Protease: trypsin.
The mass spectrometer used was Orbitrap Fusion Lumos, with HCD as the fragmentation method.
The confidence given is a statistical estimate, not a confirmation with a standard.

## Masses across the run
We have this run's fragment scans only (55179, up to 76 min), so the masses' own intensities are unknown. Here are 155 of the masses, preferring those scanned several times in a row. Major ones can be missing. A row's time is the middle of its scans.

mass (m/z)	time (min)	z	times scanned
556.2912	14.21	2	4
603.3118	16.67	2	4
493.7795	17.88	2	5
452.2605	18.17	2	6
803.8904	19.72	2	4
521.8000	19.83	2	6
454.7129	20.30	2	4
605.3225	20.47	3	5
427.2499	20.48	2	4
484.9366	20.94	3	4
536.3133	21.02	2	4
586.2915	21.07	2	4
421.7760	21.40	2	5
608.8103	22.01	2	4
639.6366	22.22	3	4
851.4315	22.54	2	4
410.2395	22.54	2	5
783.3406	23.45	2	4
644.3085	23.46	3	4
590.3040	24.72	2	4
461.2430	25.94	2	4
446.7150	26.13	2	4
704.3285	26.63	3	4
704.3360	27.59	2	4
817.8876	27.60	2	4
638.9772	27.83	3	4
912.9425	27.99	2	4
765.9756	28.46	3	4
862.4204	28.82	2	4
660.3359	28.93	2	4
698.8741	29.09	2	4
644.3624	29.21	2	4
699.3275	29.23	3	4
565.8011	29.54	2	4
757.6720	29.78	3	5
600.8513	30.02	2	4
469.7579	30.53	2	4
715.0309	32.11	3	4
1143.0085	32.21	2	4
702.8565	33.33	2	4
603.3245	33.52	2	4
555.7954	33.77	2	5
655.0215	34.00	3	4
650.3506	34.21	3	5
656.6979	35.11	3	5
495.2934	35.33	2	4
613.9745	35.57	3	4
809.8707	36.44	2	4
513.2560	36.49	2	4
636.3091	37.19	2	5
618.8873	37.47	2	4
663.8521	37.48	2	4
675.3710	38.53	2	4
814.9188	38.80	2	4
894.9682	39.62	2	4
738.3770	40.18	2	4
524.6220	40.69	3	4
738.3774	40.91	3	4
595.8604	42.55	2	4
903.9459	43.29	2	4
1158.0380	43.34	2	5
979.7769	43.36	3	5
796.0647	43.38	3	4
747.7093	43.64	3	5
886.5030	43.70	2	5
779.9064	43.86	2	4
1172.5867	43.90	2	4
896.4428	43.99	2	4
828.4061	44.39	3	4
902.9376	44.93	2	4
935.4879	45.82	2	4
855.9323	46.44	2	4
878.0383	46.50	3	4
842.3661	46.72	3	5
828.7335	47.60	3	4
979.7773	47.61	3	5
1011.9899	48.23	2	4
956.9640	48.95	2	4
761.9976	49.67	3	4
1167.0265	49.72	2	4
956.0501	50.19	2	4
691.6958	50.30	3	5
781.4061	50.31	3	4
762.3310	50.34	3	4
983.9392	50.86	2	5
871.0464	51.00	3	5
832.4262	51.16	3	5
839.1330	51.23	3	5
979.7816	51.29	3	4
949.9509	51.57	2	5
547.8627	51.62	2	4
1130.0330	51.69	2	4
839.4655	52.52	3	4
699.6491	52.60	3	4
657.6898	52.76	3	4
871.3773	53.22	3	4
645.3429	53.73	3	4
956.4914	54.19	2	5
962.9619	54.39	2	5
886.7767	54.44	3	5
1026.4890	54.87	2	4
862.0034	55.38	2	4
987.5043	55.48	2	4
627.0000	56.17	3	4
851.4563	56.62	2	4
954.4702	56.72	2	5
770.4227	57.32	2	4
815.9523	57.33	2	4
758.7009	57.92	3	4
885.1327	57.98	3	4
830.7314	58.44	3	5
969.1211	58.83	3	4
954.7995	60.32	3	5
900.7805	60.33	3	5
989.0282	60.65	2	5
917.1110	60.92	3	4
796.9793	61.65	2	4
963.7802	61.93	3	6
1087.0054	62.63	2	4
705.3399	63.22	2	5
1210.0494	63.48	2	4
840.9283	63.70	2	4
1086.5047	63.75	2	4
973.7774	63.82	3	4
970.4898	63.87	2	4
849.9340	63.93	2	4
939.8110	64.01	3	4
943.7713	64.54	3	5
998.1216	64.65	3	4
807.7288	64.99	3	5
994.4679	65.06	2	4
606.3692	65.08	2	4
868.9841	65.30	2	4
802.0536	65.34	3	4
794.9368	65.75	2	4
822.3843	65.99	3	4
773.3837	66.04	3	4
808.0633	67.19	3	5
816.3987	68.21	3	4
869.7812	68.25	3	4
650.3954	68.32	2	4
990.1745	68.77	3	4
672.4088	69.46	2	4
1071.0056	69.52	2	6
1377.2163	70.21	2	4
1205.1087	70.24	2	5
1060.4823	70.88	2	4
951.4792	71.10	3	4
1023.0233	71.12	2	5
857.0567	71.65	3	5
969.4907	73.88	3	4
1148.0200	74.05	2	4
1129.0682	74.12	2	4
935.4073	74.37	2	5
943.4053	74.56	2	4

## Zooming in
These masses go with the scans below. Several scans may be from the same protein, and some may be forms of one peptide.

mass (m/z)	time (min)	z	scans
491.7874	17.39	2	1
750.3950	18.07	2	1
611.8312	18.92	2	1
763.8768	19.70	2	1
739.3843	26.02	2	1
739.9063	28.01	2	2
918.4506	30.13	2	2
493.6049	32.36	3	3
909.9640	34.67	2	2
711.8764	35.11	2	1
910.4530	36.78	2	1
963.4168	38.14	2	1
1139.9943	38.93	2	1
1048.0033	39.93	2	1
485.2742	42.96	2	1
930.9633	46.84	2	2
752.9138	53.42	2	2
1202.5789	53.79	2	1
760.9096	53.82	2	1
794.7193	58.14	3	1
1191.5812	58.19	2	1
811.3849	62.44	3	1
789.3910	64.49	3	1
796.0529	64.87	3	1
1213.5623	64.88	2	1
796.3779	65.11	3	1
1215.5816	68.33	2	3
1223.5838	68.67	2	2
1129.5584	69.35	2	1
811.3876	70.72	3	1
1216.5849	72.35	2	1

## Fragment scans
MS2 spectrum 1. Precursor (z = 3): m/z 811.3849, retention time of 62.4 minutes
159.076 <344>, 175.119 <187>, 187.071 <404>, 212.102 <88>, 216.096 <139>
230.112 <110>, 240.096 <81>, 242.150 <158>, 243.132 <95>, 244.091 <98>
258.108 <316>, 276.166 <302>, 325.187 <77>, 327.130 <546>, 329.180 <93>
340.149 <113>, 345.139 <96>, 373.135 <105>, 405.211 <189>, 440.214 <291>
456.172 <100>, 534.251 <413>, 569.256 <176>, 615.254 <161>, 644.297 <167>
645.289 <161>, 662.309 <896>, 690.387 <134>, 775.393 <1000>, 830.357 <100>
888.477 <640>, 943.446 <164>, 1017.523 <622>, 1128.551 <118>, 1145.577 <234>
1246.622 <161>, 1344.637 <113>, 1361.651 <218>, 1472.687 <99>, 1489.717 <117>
Best candidate: DAASLES[Formyl]QLQDTQELLQEETR
How sure: good
Runners-up: none in contention
Assignments: 775.393 (y6), 662.309 (y5), 888.477 (y7), 1017.523 (y8), 327.130 (b4-18), 534.251 (y4), 187.071 (b2), 159.076 (a2), 258.108 (b3), 276.166 (y2), 440.214 (b5-18), 1145.577 (y9), 1361.651 (y11), 405.211 (y3), 175.119 (y1), 569.256 (b6-18), 644.297 (y5-18), 1246.622 (y10), 645.289 (y5-17), 242.150 (int QL), 216.096 (int S[Formyl]Q-28), 1128.551 (y9-17), 1489.717 (y12), 1344.637 (y11-17), 230.112 (a3), 373.135 (int ES[Formyl]Q), 830.357 (b8), 1472.687 (y12-17), 244.091 (int S[Formyl]Q), 345.139 (b4), 243.132 (int LE), 240.096 (b3-18)

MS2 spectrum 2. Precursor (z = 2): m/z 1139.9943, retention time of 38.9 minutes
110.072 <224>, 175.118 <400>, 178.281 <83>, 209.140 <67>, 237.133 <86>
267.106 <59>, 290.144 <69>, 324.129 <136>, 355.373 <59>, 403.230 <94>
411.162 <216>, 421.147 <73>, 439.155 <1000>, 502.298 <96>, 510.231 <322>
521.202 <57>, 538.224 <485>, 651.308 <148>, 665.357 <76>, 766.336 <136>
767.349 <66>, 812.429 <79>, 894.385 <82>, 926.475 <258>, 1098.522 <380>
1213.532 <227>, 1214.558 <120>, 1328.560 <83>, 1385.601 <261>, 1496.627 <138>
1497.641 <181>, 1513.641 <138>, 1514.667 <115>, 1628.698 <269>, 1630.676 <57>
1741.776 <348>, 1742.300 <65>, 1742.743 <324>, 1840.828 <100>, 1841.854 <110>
Best candidate: DGEHVIDQGDDGDNFYVIDR
How sure: firm
Runners-up: none in contention
Assignments: 439.155 (b4), 538.224 (b5), 175.118 (y1), 1098.522 (y9), 1741.776 (y15), 510.231 (a5), 1628.698 (y14), 1385.601 (y12), 926.475 (y7), 1213.532 (y10), 110.072 (H immonium), 411.162 (a4), 1497.641 (y13-17 isotope), 651.308 (b6), 1513.641 (y13), 1496.627 (y13-17), 766.336 (b7), 324.129 (int GEH), 1840.828 (y16), 502.298 (y4), 403.230 (y3), 237.133 (int HV), 1328.560 (y11), 894.385 (b8), 812.429 (y6), 665.357 (y5), 421.147 (b4-18), 290.144 (y2), 209.140 (int HV-28), 267.106 (int EH)

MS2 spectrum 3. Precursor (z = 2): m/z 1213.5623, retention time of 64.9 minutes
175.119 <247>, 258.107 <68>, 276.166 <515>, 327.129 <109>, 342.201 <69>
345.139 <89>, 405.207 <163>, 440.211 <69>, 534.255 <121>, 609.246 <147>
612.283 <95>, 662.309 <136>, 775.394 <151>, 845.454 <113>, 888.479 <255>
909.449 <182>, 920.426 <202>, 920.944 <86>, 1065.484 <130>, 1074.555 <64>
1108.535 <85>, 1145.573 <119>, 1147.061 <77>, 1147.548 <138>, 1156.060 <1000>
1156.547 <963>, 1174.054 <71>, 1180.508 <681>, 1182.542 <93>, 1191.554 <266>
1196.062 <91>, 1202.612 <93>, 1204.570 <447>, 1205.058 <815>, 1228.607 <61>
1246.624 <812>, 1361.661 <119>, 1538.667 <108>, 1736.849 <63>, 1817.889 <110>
Against scan 1, this peptide measures about 6.02 Da lighter. Recurring here: scan 1's y3, y4, y5, y6, y7, y9, y10 and y11.
Best candidate: DAASLESQLQDTQELLQEETR, carrying a sodium ion in place of a proton (+21.982 Da) at an undetermined site
How sure: good
Runners-up: none in contention
Assignments: 1156.060 (y20^2+), 1205.058 (parent-17^2+), 1246.624 (y10), 1180.508 (b11), 276.166 (y2), 1204.570 (parent-18^2+), 888.479 (y7), 175.119 (y1), 909.449 (y15^2+), 405.207 (y3), 775.394 (y6), 609.246 (b6), 1147.548 (y20-17^2+), 662.309 (y5), 1065.484 (b10), 534.255 (y4), 1145.573 (y9), 1361.661 (y11), 1817.889 (y15), 327.129 (b4-18), 1538.667 (b14), 345.139 (b4), 1147.061 (y20-18^2+), 440.211 (b5-18), 258.107 (b3), 1228.607 (y10-18)

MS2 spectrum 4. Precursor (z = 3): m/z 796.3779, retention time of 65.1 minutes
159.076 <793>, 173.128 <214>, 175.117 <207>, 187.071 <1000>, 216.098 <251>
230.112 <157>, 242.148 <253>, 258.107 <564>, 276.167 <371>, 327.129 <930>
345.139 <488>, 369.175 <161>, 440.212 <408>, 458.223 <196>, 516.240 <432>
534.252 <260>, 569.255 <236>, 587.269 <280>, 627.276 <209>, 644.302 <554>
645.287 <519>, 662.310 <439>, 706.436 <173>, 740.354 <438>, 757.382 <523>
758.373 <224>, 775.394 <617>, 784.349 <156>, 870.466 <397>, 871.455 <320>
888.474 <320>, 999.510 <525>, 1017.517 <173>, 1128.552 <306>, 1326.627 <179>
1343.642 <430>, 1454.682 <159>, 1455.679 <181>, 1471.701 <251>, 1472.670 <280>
Best candidate: DAASLESQLQDTQ[Ammonia-loss]ELLQEETR
How sure: tentative
Runners-up: DAASLESQLQ[Ammonia-loss]DTQELLQEETR, speculative
These differ only in where the modification sits.
Assignments (top candidate): 187.071 (b2), 327.129 (b4-18), 159.076 (a2), 775.394 (y6), 258.107 (b3), 644.302 (y5-18), 999.510 (y8-18), 757.382 (y6-18), 645.287 (y5-17), 345.139 (b4), 662.310 (y5), 516.240 (y4-18), 440.212 (b5-18), 870.466 (y7-18), 276.167 (y2), 871.455 (y7-17), 888.474 (y7), 1128.552 (y9), 587.269 (b6), 1472.670 (y12), 534.252 (y4), 242.148 (int QL), 216.098 (int SQ), 569.255 (b6-18), 758.373 (y6-17), 175.117 (y1), 458.223 (b5), 1455.679 (y12-18 isotope), 1326.627 (y11-18), 1017.517 (y8), 1454.682 (y12-18), 230.112 (a3), 784.349 (b8-18)

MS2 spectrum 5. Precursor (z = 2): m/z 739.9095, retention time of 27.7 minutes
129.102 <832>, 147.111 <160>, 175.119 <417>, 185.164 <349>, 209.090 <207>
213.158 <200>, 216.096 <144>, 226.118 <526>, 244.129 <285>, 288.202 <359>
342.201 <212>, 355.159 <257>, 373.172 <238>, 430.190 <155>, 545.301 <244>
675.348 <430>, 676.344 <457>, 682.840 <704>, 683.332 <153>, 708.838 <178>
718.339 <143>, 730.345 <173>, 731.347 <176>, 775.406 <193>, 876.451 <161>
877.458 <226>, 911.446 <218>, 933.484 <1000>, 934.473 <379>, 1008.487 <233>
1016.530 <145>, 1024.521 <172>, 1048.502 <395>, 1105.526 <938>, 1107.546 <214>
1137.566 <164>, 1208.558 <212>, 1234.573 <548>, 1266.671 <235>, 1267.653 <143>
Best candidate: IVELLNETEKYK
How sure: good
Runners-up: none in contention
Assignments: 129.102 (y1-18), 185.164 (a2), 1266.671 (y10), 911.446 (y7), 342.201 (b3), 213.158 (b2), 1024.521 (y8), 147.111 (y1)

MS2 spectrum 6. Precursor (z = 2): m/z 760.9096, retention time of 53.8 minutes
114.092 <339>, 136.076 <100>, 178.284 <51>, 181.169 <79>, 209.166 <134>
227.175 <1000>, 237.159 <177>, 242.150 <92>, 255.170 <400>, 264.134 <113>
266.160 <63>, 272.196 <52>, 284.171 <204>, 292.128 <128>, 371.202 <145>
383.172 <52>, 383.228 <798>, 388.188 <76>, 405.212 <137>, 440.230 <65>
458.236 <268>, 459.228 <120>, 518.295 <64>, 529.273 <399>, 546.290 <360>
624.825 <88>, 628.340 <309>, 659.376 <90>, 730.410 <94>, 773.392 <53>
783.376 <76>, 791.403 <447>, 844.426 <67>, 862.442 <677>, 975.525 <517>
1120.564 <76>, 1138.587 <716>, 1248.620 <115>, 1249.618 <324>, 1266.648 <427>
Best candidate: [Acetyl]-VIQYLAYVASSHK
How sure: good
Runners-up: none in contention
Assignments: 227.175 (a2), 383.228 (b3), 1138.587 (y10), 862.442 (y8), 975.525 (y9), 791.403 (y7), 1266.648 (y11), 255.170 (b2), 529.273 (y5), 546.290 (b4), 114.092 (a1), 1249.618 (y11-17), 628.340 (y6), 458.236 (y4), 284.171 (y2), 237.159 (b2-18), 371.202 (y3), 405.212 (int IQY), 292.128 (int QY), 264.134 (int QY-28), 136.076 (Y immonium), 730.410 (b6), 242.150 (int IQ), 659.376 (b5), 624.825 (y11-18^2+), 844.426 (y8-18), 518.295 (a4), 266.160 (y2-18), 773.392 (y7-18)

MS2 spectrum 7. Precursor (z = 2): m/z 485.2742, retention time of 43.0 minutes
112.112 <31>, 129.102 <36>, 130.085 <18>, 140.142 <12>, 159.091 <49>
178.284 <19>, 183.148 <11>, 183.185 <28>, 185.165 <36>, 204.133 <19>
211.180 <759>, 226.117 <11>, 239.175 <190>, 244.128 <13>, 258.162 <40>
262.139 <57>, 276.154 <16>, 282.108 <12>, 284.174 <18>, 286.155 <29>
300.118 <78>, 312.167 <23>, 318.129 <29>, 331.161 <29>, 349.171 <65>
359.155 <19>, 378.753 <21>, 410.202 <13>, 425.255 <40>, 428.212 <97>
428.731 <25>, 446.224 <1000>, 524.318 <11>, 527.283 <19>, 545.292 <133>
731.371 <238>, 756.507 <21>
Best candidate: [Delta:H(2)C(2)]-LVWVPSDK
How sure: good
Runners-up: none in contention
Assignments: 446.224 (y4), 211.180 (a2), 731.371 (y6), 239.175 (b2), 545.292 (y5), 428.212 (y4-18), 300.118 (int PSD), 349.171 (y3), 262.139 (y2), 159.091 (W immonium), 425.255 (b3), 258.162 (int VW-28), 129.102 (y1-18), 112.112 (a1), 331.161 (y3-18), 286.155 (int VW), 527.283 (y5-18), 130.085 (y1-17), 244.128 (y2-18), 282.108 (int PSD-18), 524.318 (b4)

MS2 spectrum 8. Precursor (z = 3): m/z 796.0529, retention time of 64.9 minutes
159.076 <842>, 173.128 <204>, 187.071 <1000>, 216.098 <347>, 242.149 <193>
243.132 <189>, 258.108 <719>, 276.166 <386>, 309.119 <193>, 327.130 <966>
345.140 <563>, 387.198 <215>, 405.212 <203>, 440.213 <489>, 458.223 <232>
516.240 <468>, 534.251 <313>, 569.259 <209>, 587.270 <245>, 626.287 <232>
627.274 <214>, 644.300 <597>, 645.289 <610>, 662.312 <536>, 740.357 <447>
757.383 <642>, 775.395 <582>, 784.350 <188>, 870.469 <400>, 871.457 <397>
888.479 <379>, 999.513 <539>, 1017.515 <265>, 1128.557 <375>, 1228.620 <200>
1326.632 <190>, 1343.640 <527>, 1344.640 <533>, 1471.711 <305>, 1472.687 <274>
Best candidate: unassigned

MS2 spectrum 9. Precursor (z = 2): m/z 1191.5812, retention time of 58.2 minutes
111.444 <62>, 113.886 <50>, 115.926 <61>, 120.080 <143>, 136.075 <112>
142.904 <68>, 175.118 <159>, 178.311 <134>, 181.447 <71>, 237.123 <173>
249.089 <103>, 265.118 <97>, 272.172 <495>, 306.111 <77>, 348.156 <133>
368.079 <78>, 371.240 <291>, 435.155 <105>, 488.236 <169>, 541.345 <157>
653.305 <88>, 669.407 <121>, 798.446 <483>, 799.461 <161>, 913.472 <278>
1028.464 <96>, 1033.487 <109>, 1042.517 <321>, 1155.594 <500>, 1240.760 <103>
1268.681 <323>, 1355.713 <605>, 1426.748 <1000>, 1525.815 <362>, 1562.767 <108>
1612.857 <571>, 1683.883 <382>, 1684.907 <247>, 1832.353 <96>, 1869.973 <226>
Best candidate: TYTM[Oxidation]GEASVASLLEDEQGIVPR
How sure: firm
Runners-up: none in contention
Assignments: 1426.748 (y13), 1355.713 (y12), 1612.857 (y15), 1155.594 (y10), 272.172 (y2), 798.446 (y7), 1683.883 (y16), 1525.815 (y14), 1268.681 (y11), 1042.517 (y9), 371.240 (y3), 913.472 (y8), 1869.973 (y18), 237.123 (a2), 175.118 (y1), 541.345 (y5), 348.156 (b3-18), 669.407 (y6), 136.075 (Y immonium), 435.155 (int TM[Oxidation]GE), 249.089 (int TM[Oxidation]), 265.118 (b2), 306.111 (int TM[Oxidation]G)

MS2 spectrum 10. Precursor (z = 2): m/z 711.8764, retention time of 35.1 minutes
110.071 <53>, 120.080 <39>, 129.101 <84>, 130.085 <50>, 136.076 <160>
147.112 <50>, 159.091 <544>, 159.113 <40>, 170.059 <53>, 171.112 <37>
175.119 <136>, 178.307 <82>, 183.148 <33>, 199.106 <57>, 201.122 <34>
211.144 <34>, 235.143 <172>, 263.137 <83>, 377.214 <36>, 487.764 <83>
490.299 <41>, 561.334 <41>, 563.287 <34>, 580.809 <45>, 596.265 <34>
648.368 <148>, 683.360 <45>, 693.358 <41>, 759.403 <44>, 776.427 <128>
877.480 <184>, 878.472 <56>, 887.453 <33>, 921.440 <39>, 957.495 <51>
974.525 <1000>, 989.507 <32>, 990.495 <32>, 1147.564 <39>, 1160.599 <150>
Best candidate: VYWPTQSALTTR
How sure: good
Runners-up: none in contention
Assignments: 974.525 (y9), 159.091 (W immonium), 877.480 (y8), 235.143 (a2), 136.076 (Y immonium), 1160.599 (y10), 648.368 (y6), 175.119 (y1), 776.427 (y7), 263.137 (b2), 487.764 (y9^2+), 199.106 (int PT), 957.495 (y9-17), 580.809 (y10^2+), 759.403 (y7-17), 561.334 (y5), 490.299 (y4), 1147.564 (b10), 171.112 (int PT-28), 377.214 (y3)

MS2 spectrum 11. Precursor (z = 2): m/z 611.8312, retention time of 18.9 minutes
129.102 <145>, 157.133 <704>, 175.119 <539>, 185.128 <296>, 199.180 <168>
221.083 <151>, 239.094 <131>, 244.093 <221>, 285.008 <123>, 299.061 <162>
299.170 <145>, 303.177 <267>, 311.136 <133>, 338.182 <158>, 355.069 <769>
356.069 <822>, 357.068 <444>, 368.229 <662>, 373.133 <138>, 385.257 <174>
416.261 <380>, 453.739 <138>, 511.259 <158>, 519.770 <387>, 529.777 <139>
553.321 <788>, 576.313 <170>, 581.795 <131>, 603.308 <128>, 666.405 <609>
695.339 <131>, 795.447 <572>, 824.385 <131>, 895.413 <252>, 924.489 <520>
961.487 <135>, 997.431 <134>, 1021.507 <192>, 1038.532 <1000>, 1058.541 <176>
Best candidate: ALNEELHLQR
How sure: firm
Runners-up: none in contention
Assignments: 1038.532 (y8), 553.321 (y4), 157.133 (a2), 666.405 (y5), 795.447 (y6), 175.119 (y1), 924.489 (y7), 519.770 (y8^2+), 416.261 (y3), 185.128 (b2), 303.177 (y2), 244.093 (int NE), 1021.507 (y8-17), 576.313 (y9^2+), 511.259 (y8-17^2+), 299.170 (b3), 373.133 (int NEE), 453.739 (y7-18^2+)

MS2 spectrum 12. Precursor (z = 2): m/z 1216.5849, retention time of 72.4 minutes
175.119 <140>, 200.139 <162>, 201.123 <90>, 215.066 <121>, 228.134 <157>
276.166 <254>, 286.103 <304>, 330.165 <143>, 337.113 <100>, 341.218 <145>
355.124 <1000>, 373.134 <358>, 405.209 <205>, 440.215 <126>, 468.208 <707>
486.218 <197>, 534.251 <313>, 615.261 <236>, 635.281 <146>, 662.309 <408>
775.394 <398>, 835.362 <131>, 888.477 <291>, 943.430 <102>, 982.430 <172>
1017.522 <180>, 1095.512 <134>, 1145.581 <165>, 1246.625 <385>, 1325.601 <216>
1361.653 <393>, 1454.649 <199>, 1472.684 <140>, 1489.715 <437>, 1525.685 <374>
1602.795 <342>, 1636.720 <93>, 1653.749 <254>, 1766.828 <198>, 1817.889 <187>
Same neutral mass as scan 1, in a different charge state, but 10 min later. A modification may sit on another residue here, which would move the fragments between the two sites. The peaks in common include scan 1's y5, y6, y7, y8, y9, y10, y11 and y12.
Best candidate: [Formyl]-DAASLESQLQDTQELLQEETR
How sure: good
Runners-up: none in contention
Assignments: 355.124 (b4-18), 468.208 (b5-18), 1489.715 (y12), 662.309 (y5), 775.394 (y6), 1361.653 (y11), 1246.625 (y10), 373.134 (b4), 1602.795 (y13), 534.251 (y4), 286.103 (b3), 888.477 (y7), 276.166 (y2), 615.261 (b6), 405.209 (y3), 486.218 (b5), 1817.889 (y15), 1017.522 (y8), 1145.581 (y9), 330.165 (int SLE), 1472.684 (y12-17), 175.119 (y1), 215.066 (b2), 943.430 (b9), 201.123 (int SL)

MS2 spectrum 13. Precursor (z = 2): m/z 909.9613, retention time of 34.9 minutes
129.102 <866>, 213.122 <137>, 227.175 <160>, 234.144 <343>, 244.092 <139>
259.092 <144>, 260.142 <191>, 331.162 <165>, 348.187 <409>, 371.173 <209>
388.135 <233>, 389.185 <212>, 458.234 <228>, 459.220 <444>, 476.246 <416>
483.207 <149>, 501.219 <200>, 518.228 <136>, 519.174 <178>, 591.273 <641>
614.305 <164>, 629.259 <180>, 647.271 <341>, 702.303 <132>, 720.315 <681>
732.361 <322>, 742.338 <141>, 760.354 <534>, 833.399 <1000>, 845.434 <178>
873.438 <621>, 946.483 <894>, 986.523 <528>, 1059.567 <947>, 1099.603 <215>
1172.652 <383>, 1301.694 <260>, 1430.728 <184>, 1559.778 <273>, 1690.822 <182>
Best candidate: KMEEEILLLEDQNSK
How sure: firm
Runners-up: none in contention
Assignments: 833.399 (y7), 1059.567 (y9), 946.483 (y8), 129.102 (y1-18), 720.315 (y6), 591.273 (y5), 873.438 (b7), 760.354 (b6), 986.523 (b8), 459.220 (y4-17), 476.246 (y4), 348.187 (y3), 1172.652 (y10), 234.144 (y2), 647.271 (b5), 732.361 (a6), 1559.778 (y13), 1301.694 (y11), 388.135 (int EEE), 458.234 (y4-18), 1099.603 (b9), 389.185 (b3), 371.173 (b3-18), 501.219 (int EEEI), 260.142 (b2), 1430.728 (y12), 1690.822 (y14), 629.259 (b5-18), 519.174 (int MEEE), 331.162 (y3-17), 227.175 (int IL), 259.092 (int EE), 742.338 (b6-18), 244.092 (int DQ), 518.228 (b4), 702.303 (y6-18)

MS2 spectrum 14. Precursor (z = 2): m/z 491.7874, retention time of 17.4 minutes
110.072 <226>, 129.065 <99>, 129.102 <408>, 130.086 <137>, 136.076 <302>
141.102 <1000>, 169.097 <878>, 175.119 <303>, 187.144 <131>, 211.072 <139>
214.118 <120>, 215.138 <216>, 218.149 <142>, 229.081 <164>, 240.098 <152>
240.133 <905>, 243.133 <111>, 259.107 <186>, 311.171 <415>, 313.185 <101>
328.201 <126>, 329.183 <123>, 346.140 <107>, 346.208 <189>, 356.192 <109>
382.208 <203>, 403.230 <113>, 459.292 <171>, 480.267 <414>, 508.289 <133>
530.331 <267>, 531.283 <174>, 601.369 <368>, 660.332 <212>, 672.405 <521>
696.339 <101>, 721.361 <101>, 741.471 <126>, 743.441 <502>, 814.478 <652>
Best candidate: [Delta:H(2)C(2)]-AAAAAAALQAK
How sure: good
Runners-up: none in contention
Assignments: 141.102 (a2), 240.133 (b3), 169.097 (b2), 814.478 (y9), 672.405 (y7), 743.441 (y8), 311.171 (b4), 129.102 (y1-18), 601.369 (y6), 530.331 (y5), 382.208 (b5), 346.208 (y3), 459.292 (y4), 218.149 (y2), 130.086 (y1-17), 328.201 (y3-18), 329.183 (y3-17), 214.118 (int AAA), 313.185 (int ALQ)

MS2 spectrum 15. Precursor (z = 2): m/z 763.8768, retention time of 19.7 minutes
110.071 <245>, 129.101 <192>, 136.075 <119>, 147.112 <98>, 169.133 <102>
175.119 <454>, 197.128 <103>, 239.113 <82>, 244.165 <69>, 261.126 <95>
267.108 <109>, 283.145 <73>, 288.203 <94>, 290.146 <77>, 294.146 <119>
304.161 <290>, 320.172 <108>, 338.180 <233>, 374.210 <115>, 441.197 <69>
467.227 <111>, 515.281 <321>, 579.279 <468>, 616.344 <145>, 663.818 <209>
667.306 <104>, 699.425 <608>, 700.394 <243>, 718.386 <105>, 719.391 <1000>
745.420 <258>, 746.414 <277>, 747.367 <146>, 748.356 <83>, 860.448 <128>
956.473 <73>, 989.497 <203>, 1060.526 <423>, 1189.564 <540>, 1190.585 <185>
Best candidate: SLHEAELLQSDER
How sure: firm
Runners-up: none in contention
Assignments: 1189.564 (y10), 175.119 (y1), 1060.526 (y9), 304.161 (y2), 110.071 (H immonium), 338.180 (b3), 663.818 (y11^2+), 989.497 (y8), 747.367 (y6), 860.448 (y7), 467.227 (b4), 320.172 (b3-18), 667.306 (b6)

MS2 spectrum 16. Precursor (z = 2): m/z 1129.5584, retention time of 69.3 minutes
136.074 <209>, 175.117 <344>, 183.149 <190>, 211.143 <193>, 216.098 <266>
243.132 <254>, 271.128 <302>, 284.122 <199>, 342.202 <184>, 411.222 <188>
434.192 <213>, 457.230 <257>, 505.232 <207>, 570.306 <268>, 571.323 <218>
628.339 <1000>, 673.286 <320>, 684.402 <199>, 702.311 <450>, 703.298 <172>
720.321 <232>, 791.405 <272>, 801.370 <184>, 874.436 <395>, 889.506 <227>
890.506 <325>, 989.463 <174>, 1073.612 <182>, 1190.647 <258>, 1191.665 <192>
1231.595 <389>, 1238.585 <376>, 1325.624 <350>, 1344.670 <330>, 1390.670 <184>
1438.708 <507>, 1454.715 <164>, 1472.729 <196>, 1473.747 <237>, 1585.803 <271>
Best candidate: M[Oxidation]DPLEAIQLELDTVNAQADR
How sure: good
Runners-up: none in contention
Assignments: 874.436 (y8), 1231.595 (y11), 175.117 (y1), 1344.670 (y12), 673.286 (b6), 1585.803 (y14), 1472.729 (y13), 411.222 (int PLEA), 989.463 (y9), 1454.715 (y13-18)

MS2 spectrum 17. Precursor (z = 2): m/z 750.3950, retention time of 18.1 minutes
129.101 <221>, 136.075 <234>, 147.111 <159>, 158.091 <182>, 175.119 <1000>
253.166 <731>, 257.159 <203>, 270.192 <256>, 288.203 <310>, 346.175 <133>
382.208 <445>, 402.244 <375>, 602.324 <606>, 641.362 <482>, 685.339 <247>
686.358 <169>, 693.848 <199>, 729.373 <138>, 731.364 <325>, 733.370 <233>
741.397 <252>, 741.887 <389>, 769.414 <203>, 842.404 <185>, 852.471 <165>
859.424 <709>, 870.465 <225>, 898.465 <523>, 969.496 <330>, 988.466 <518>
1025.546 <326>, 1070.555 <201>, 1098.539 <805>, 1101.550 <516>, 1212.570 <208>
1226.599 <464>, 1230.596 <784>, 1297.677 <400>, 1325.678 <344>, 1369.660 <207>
Best candidate: IRELEQEAEQVR
How sure: firm
Runners-up: none in contention
Assignments: 175.119 (y1), 1098.539 (b9), 1230.596 (y10), 253.166 (b2-17), 859.424 (y7), 602.324 (y5), 898.465 (b7), 988.466 (y8), 1101.550 (y9), 641.362 (b5), 1226.599 (b10), 382.208 (b3-17), 1297.677 (a11), 741.887 (parent-17^2+), 402.244 (y3), 1325.678 (b11), 969.496 (b8), 731.364 (y6), 270.192 (b2), 685.339 (y11-17^2+), 870.465 (a7), 1212.570 (y10-18), 1369.660 (y11-17), 257.159 (y2-17), 769.414 (b6), 693.848 (y11^2+), 842.404 (y7-17), 158.091 (y1-17)

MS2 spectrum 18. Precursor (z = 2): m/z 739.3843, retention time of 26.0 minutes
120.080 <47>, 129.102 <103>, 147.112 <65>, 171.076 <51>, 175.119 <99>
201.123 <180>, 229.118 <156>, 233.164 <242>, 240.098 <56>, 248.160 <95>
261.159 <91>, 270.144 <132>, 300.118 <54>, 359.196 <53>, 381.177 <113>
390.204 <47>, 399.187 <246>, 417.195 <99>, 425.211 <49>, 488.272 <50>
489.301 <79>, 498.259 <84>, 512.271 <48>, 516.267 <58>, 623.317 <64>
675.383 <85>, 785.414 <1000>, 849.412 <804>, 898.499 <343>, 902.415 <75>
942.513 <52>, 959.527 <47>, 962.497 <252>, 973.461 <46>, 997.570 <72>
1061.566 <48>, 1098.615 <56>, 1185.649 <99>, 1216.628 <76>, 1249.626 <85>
Best candidate: VESTVIPESTIM[Oxidation]R
How sure: firm
Runners-up: none in contention
Assignments: 785.414 (y7-64), 849.412 (y7), 898.499 (y8-64), 962.497 (y8), 399.187 (b4-18), 201.123 (a2), 229.118 (b2), 1185.649 (y11-64), 175.119 (y1), 417.195 (b4), 498.259 (b5-18), 997.570 (y9-64), 623.317 (y5), 516.267 (b5), 1098.615 (y10-64), 488.272 (a5), 425.211 (y7^2+), 1061.566 (y9)

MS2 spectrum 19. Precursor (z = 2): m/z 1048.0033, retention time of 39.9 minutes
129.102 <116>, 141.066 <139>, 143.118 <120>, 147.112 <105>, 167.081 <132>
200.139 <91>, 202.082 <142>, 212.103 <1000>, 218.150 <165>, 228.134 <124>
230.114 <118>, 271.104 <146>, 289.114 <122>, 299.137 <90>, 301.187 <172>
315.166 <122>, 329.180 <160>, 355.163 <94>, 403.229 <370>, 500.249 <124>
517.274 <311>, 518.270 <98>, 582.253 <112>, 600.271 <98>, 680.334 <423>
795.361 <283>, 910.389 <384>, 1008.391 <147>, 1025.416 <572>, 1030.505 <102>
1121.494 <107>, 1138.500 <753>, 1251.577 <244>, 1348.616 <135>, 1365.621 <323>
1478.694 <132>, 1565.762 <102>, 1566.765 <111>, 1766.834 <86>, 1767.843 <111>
Best candidate: GTAVSNSLNILDDDYNGQAK
How sure: firm
Runners-up: none in contention
Assignments: 212.103 (b3-18), 1138.500 (y10), 1025.416 (y9), 680.334 (y6), 910.389 (y8), 403.229 (y4), 1365.621 (y12), 517.274 (y5), 795.361 (y7), 1251.577 (y11), 301.187 (a4), 218.150 (y2), 329.180 (b4), 1008.391 (y9-17), 271.104 (int SNS-18), 202.082 (int SN), 141.066 (b2-18), 1348.616 (y12-17), 1478.694 (y13), 500.249 (y5-17), 228.134 (int LN), 315.166 (int NSL), 289.114 (int SNS), 230.114 (b3), 129.102 (y1-18), 1566.765 (y14 isotope), 1767.843 (y16 isotope), 1121.494 (y10-17), 147.112 (y1), 1565.762 (y14), 600.271 (b7-17), 200.139 (y2-18), 1766.834 (y16)

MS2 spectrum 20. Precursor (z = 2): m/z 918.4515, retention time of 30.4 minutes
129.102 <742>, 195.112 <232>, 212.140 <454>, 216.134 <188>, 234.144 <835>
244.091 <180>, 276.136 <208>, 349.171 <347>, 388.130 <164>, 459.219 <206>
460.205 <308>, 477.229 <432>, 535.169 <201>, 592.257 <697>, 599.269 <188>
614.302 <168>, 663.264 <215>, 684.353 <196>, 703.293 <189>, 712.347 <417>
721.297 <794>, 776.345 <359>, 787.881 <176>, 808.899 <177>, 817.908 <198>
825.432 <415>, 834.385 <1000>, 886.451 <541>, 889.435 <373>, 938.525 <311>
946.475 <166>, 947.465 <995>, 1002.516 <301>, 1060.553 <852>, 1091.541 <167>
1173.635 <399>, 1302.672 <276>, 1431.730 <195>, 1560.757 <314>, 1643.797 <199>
Best candidate: KM[Oxidation]EEEILLLEDQN[Deamidated]SK
How sure: firm
Runners-up: none in contention
Assignments: 834.385 (y7), 947.465 (y8), 1060.553 (y9), 234.144 (y2), 721.297 (y6), 129.102 (y1-18), 592.257 (y5), 886.451 (parent-64^2+), 212.140 (b2-64), 477.229 (y4), 712.347 (b6-64), 825.432 (b7-64), 1173.635 (y10), 889.435 (b7), 776.345 (b6), 349.171 (y3), 1560.757 (y13), 460.205 (y4-17), 1002.516 (b8), 1302.672 (y11), 663.264 (b5), 276.136 (b2), 459.219 (y4-18), 535.169 (int M[Oxidation]EEE), 1643.797 (y14-64), 1431.730 (y12), 703.293 (y6-18), 599.269 (b5-64), 216.134 (y2-18), 244.091 (int DQ), 614.302 (b10-17^2+)

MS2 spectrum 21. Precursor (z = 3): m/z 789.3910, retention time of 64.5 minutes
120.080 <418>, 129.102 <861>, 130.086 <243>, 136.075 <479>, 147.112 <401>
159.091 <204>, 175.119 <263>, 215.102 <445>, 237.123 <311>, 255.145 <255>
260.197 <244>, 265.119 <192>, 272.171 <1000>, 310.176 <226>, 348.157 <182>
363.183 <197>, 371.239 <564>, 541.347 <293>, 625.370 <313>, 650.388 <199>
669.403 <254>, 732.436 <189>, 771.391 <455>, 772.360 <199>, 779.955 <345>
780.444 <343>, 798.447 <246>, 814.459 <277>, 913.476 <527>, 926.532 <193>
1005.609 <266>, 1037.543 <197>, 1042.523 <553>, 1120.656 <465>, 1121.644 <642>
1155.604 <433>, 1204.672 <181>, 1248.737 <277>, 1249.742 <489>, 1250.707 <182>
Against scan 9, the neutral mass is about 16.00 Da lighter. Shared peaks include scan 9's y2, y3, y5, y6, y7, y8, y9 and y10.
Best candidate: TYTMGEASVASLLEDEQGIVPR
How sure: good
Runners-up: none in contention
Assignments: 272.171 (y2), 371.239 (y3), 1042.523 (y9), 913.476 (y8), 136.075 (Y immonium), 1155.604 (y10), 780.444 (y7-18), 237.123 (a2), 541.347 (y5), 175.119 (y1), 255.145 (y2-17), 669.403 (y6), 798.447 (y7), 265.119 (b2), 348.157 (b3-18)

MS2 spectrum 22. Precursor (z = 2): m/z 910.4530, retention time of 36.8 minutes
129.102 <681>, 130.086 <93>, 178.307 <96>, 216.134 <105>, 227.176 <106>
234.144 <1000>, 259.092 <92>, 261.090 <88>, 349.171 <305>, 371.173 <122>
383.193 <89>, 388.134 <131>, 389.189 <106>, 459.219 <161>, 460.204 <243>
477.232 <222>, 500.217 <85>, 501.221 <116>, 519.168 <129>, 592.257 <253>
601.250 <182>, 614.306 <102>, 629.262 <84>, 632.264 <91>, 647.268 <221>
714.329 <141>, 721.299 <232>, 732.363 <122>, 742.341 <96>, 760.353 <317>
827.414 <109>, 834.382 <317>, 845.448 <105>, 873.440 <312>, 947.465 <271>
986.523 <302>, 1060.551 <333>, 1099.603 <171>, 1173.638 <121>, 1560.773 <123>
Against scan 13, this peptide measures about 0.98 Da heavier. Recurring here: scan 13's b3, b5, b6, b7, b8, b9 and y2. Shifted by that mass: scan 13's y3 to 349.171, y4 to 477.232, y5 to 592.257, y6 to 721.299, y7 to 834.382.
Best candidate: KMEEEILLLEDQN[Deamidated]SK
How sure: firm
Runners-up: none in contention
Assignments: 234.144 (y2), 129.102 (y1-18), 1060.551 (y9), 760.353 (b6), 834.382 (y7), 873.440 (b7), 349.171 (y3), 986.523 (b8), 947.465 (y8), 592.257 (y5), 460.204 (y4-17), 721.299 (y6), 477.232 (y4), 647.268 (b5), 1099.603 (b9), 459.219 (y4-18), 388.134 (int EEE), 1560.773 (y13), 371.173 (b3-18), 732.363 (a6), 1173.638 (y10), 501.221 (int EEEI), 389.189 (b3), 227.176 (int IL), 216.134 (y2-18), 845.448 (a7), 742.341 (b6-18), 130.086 (y1-17), 259.092 (int EE), 261.090 (int ME), 500.217 (b4-18), 629.262 (b5-18)

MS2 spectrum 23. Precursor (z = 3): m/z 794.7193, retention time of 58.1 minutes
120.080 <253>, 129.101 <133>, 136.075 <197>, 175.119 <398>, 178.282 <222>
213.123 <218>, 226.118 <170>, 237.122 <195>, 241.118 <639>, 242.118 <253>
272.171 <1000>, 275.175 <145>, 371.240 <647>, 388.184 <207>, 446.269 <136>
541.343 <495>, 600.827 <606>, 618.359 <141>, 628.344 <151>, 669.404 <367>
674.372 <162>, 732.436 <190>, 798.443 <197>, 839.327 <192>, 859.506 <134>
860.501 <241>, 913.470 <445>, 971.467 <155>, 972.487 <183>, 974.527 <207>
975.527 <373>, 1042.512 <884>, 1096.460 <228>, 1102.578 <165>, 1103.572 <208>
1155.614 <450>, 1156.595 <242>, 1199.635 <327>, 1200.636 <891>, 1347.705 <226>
The same neutral mass as scan 9, at another charge and at about the same time. Shared peaks include that scan's y1, y2, y3, y5, y6, y7, y8 and y9.
Best candidate: TYTM[Oxidation]GEASVASLLEDEQGIVPR
How sure: good
Runners-up: none in contention
Assignments: 272.171 (y2), 1042.512 (y9), 371.240 (y3), 541.343 (y5), 913.470 (y8), 175.119 (y1), 669.404 (y6), 1096.460 (b11-18), 136.075 (Y immonium), 798.443 (y7), 237.122 (a2), 839.327 (b8-18)

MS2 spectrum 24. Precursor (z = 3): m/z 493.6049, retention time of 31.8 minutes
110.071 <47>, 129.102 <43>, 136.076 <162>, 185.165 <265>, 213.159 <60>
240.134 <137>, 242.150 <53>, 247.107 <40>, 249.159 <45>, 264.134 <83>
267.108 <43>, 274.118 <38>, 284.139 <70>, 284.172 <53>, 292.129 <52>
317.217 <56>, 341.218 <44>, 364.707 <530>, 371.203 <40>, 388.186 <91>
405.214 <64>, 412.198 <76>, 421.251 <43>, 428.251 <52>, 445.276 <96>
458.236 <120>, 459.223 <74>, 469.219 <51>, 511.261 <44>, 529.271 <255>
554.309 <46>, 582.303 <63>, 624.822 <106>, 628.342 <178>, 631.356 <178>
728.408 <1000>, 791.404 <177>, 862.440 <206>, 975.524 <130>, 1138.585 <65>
Against scan 6, the neutral mass is about 42.01 Da lighter. The peaks in common include that scan's y3, y4, y5, y6, y7, y8, y9 and y10. Moved by the same mass: scan 6's b2 to 213.159, b3 to 341.218.
Best candidate: VIQYLAYVASSHK
How sure: firm
Runners-up: none in contention
Assignments: 185.165 (a2), 529.271 (y5), 862.440 (y8), 628.342 (y6), 791.404 (y7), 136.076 (Y immonium), 975.524 (y9), 458.236 (y4), 624.822 (y11-18^2+), 1138.585 (y10), 405.214 (int IQY), 213.159 (b2), 284.172 (y2), 110.071 (H immonium), 341.218 (b3), 511.261 (y5-18), 129.102 (y1-18), 371.203 (y3)

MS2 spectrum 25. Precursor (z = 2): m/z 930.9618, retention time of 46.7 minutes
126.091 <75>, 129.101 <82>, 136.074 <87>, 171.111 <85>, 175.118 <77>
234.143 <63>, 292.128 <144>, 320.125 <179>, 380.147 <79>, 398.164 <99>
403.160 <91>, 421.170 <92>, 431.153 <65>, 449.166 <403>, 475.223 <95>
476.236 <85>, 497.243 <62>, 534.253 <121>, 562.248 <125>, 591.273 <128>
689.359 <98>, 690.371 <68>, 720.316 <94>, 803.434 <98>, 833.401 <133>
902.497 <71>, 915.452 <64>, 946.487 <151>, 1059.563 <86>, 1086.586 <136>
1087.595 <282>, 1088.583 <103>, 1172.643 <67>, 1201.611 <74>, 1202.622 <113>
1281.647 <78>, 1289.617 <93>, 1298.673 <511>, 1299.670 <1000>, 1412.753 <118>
Compared with scan 13, the neutral mass is about 42.00 Da heavier. The peaks in common include that scan's y2, y5, y6, y7, y8, y9 and y10. Moved by the same mass: scan 13's b7 to 915.452.
Best candidate: [Acetyl]-KMEEEILLLEDQNSK
How sure: fair
Runners-up: K[Acetyl]MEEEILLLEDQNSK, speculative
These differ only in where the modification sits.
Assignments (top candidate): 946.487 (y8), 833.401 (y7), 591.273 (y5), 1412.753 (y12-18), 720.316 (y6), 1059.563 (y9), 171.111 (b1), 129.101 (y1-18), 1172.643 (y10), 915.452 (b7), 234.143 (y2)

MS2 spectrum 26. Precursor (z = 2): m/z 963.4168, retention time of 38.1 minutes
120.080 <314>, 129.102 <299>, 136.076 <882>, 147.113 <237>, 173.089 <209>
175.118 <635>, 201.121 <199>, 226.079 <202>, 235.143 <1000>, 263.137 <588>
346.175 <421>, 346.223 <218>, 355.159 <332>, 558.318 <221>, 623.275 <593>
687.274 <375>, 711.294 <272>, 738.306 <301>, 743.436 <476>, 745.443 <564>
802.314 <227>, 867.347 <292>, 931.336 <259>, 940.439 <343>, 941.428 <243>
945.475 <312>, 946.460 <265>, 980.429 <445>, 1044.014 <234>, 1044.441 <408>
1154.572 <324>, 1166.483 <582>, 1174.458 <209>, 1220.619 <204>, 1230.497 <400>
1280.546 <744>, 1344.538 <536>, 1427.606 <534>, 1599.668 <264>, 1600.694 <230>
Best candidate: YVTAFNGELEDYM[Oxidation]SDR
How sure: firm
Runners-up: none in contention
Assignments: 235.143 (a2), 136.076 (Y immonium), 1280.546 (y11-64), 175.118 (y1), 623.275 (y5-64), 263.137 (b2), 1344.538 (y11), 1427.606 (y12-64), 980.429 (y8-64), 346.175 (b3-18), 1044.441 (y8), 1230.497 (y10), 687.274 (y5), 120.080 (F immonium), 738.306 (y6-64), 867.347 (y7-64), 931.336 (y7), 802.314 (y6)

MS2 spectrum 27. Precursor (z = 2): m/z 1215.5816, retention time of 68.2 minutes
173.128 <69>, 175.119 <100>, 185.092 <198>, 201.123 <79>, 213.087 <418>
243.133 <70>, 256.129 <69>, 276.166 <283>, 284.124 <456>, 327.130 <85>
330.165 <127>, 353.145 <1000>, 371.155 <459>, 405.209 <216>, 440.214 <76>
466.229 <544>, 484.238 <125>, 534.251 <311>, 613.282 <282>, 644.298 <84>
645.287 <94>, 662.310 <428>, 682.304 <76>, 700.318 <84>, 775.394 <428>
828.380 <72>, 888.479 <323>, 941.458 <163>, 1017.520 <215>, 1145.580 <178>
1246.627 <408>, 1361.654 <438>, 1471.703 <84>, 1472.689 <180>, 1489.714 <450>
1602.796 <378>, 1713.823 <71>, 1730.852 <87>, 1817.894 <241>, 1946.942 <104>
Relative to scan 1, this peptide measures about 1.98 Da lighter. The peaks in common include scan 1's y5, y6, y7, y8, y9, y10, y11 and y12. Moved by the same mass: scan 1's b8 to 828.380.
Best candidate: [Delta:H(2)C(2)]-DAASLESQLQDTQELLQEETR
How sure: good
Runners-up: none in contention
Assignments: 353.145 (b4-18), 466.229 (b5-18), 371.155 (b4), 284.124 (b3), 1489.714 (y12), 1361.654 (y11), 662.310 (y5), 775.394 (y6), 213.087 (b2), 1246.627 (y10), 1602.796 (y13), 888.479 (y7), 534.251 (y4), 276.166 (y2), 613.282 (b6), 1817.894 (y15), 405.209 (y3), 1017.520 (y8), 185.092 (a2), 1472.689 (y12-17), 1145.580 (y9), 941.458 (b9), 330.165 (int SLE), 484.238 (b5), 1946.942 (y16), 175.119 (y1), 645.287 (y5-17), 1730.852 (y14), 644.298 (y5-18), 700.318 (b7), 1471.703 (y12-18), 201.123 (int SL), 682.304 (b7-18), 828.380 (b8), 1713.823 (y14-17), 243.133 (int LE), 173.128 (int SL-28), 256.129 (a3)

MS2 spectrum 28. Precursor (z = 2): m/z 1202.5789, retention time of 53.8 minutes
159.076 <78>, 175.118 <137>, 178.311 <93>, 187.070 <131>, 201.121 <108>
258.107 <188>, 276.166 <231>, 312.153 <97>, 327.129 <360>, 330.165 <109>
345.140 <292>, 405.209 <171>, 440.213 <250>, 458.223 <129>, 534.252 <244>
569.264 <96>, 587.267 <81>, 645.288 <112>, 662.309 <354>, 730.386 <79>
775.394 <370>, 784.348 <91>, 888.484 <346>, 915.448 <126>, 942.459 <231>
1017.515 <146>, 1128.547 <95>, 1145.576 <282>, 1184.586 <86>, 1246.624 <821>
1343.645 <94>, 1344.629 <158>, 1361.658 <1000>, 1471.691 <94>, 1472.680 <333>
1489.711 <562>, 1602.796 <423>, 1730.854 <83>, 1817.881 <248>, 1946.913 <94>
Compared with scan 3, this peptide measures about 21.97 Da lighter. Shared peaks include scan 3's y4, y5, y6, y7, y9, y10, y11 and y15. Shifted by that mass: scan 3's b6 to 587.267.
Best candidate: DAASLESQLQDTQELLQEETR
How sure: firm
Runners-up: none in contention
Assignments: 1361.658 (y11), 1246.624 (y10), 1489.711 (y12), 1602.796 (y13), 775.394 (y6), 327.129 (b4-18), 662.309 (y5), 888.484 (y7), 1472.680 (y12-17), 345.140 (b4), 1145.576 (y9), 440.213 (b5-18), 1817.881 (y15), 534.252 (y4), 276.166 (y2), 258.107 (b3), 405.209 (y3), 1344.629 (y11-17), 1017.515 (y8), 175.118 (y1), 187.070 (b2), 458.223 (b5), 915.448 (b9), 645.288 (y5-17), 330.165 (int SLE), 201.121 (int SL), 312.153 (int SLE-18), 1128.547 (y9-17), 1946.913 (y16), 1343.645 (y11-18), 1471.691 (y12-18), 784.348 (b8-18), 1730.854 (y14), 587.267 (b6), 159.076 (a2)

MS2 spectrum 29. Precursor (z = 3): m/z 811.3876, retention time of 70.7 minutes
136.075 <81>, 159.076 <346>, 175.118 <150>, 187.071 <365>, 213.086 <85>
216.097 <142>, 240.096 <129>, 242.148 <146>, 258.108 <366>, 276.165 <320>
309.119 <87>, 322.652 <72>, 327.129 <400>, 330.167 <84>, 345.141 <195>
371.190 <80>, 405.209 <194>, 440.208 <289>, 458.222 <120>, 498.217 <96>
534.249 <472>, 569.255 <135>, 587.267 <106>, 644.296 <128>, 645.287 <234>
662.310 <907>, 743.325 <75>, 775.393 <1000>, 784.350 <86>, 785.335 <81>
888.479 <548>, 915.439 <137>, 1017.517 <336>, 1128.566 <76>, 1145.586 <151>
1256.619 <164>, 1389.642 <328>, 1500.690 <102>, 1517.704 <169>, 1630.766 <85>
The same precursor as scan 1, but 8 min later. A modification may sit on another residue here, which would move the fragments between the two sites. Recurring here: that scan's y2, y3, y4, y5, y6, y7, y8 and y9.
Best candidate: DAASLESQLQDT[Formyl]QELLQEETR
How sure: good
Runners-up: none in contention
Assignments: 775.393 (y6), 662.310 (y5), 888.479 (y7), 534.249 (y4), 327.129 (b4-18), 258.108 (b3), 187.071 (b2), 159.076 (a2), 1017.517 (y8), 1389.642 (y11), 276.165 (y2), 440.208 (b5-18), 645.287 (y5-17), 345.141 (b4), 405.209 (y3), 1517.704 (y12), 1256.619 (y10-18), 1145.586 (y9), 175.118 (y1), 242.148 (int QL), 216.097 (int SQ), 915.439 (b9), 569.255 (b6-18), 240.096 (b3-18), 644.296 (y5-18), 458.222 (b5), 587.267 (b6), 1500.690 (y12-17), 784.350 (b8-18), 330.167 (int SLE), 785.335 (b8-17), 371.190 (int QEL), 322.652 (y5-18^2+)

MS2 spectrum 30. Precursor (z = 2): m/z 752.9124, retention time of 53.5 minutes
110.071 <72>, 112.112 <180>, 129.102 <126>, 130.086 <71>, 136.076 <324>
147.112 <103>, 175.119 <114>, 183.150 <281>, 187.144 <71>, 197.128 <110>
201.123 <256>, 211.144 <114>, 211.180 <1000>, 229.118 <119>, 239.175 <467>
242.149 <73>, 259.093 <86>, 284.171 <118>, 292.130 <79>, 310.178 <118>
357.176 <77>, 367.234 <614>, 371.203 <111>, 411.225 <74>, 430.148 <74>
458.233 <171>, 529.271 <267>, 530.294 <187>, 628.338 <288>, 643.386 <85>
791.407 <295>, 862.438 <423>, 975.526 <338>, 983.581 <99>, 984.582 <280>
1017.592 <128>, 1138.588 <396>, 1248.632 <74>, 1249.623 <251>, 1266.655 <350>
Relative to scan 24, the neutral mass is about 26.02 Da heavier. The peaks in common include that scan's y3, y4, y5, y6, y7, y8, y9 and y10. Moved by the same mass: scan 24's b2 to 239.175, b3 to 367.234.
Best candidate: [Delta:H(2)C(2)]-VIQYLAYVASSHK
How sure: good
Runners-up: none in contention
Assignments: 211.180 (a2), 367.234 (b3), 239.175 (b2), 862.438 (y8), 1138.588 (y10), 1266.655 (y11), 975.526 (y9), 136.076 (Y immonium), 791.407 (y7), 628.338 (y6), 529.271 (y5), 1249.623 (y11-17), 530.294 (b4), 458.233 (y4), 129.102 (y1-18), 284.171 (y2), 371.203 (y3), 147.112 (y1), 643.386 (b5), 292.130 (int QY), 1248.632 (y11-18), 242.149 (int IQ), 110.071 (H immonium), 130.086 (y1-17)

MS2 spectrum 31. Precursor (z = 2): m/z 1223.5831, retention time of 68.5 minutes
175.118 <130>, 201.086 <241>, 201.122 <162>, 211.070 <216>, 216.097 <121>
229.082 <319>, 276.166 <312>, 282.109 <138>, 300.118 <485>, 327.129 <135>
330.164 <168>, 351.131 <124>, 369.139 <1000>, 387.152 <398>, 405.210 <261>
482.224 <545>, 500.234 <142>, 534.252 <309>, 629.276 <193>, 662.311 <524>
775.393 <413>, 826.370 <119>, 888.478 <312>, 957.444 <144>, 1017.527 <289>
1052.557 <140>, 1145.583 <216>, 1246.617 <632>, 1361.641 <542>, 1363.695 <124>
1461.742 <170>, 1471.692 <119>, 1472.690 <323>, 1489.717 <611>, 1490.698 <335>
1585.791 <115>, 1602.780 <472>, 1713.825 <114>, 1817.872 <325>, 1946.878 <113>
Against scan 28, this peptide measures about 42.01 Da heavier. The peaks in common include that scan's y7, y8, y9, y10, y11, y12, y13 and y15. Moved by the same mass: scan 28's b2 to 229.082, b3 to 300.118, b4 to 387.152, b5 to 500.234, b6 to 629.276.
Best candidate: [Acetyl]-DAASLESQLQDTQELLQEETR
How sure: good
Runners-up: none in contention
Assignments: 369.139 (b4-18), 1246.617 (y10), 1489.717 (y12), 482.224 (b5-18), 1361.641 (y11), 662.311 (y5), 300.118 (b3), 1602.780 (y13), 775.393 (y6), 387.152 (b4), 1817.872 (y15), 1472.690 (y12-17), 229.082 (b2), 276.166 (y2), 888.478 (y7), 534.252 (y4), 1017.527 (y8), 405.210 (y3), 201.086 (a2), 211.070 (b2-18), 1145.583 (y9), 629.276 (b6), 330.164 (int SLE), 201.122 (int SL), 957.444 (b9), 500.234 (b5), 282.109 (b3-18), 175.118 (y1), 216.097 (int SQ), 826.370 (b8-18), 1471.692 (y12-18), 1585.791 (y13-17), 1713.825 (y14-17)

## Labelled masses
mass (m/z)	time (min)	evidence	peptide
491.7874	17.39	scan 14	[Delta:H(2)C(2)]-AAAAAAALQAK
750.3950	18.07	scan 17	IRELEQEAEQVR
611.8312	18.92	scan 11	ALNEELHLQR
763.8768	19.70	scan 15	SLHEAELLQSDER
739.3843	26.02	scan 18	VESTVIPESTIM[Oxidation]R
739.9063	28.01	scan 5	IVELLNETEKYK
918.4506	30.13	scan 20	KM[Oxidation]EEEILLLEDQN[Deamidated]SK
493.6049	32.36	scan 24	VIQYLAYVASSHK
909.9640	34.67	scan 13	KMEEEILLLEDQNSK
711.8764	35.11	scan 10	VYWPTQSALTTR
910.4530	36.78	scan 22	KMEEEILLLEDQN[Deamidated]SK
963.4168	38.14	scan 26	YVTAFNGELEDYM[Oxidation]SDR
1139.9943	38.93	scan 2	DGEHVIDQGDDGDNFYVIDR
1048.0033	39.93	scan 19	GTAVSNSLNILDDDYNGQAK
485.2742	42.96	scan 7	[Delta:H(2)C(2)]-LVWVPSDK
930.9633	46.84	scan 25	[Acetyl]-KMEEEILLLEDQNSK (uncertain)
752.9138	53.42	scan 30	[Delta:H(2)C(2)]-VIQYLAYVASSHK
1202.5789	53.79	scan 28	DAASLESQLQDTQELLQEETR
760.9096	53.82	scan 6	[Acetyl]-VIQYLAYVASSHK
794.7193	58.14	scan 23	TYTM[Oxidation]GEASVASLLEDEQGIVPR
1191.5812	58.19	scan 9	TYTM[Oxidation]GEASVASLLEDEQGIVPR
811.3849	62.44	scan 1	DAASLES[Formyl]QLQDTQELLQEETR
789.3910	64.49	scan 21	TYTMGEASVASLLEDEQGIVPR
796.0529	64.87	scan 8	unknown
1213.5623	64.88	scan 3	DAASLESQLQDTQELLQEETR plus a sodium ion in place of a proton (+21.982 Da), site not determined
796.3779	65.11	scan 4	DAASLESQLQDTQ[Ammonia-loss]ELLQEETR (only a guess)
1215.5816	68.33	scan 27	[Delta:H(2)C(2)]-DAASLESQLQDTQELLQEETR
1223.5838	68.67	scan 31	[Acetyl]-DAASLESQLQDTQELLQEETR
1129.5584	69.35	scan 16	M[Oxidation]DPLEAIQLELDTVNAQADR
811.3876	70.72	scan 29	DAASLESQLQDT[Formyl]QELLQEETR
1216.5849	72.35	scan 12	[Formyl]-DAASLESQLQDTQELLQEETR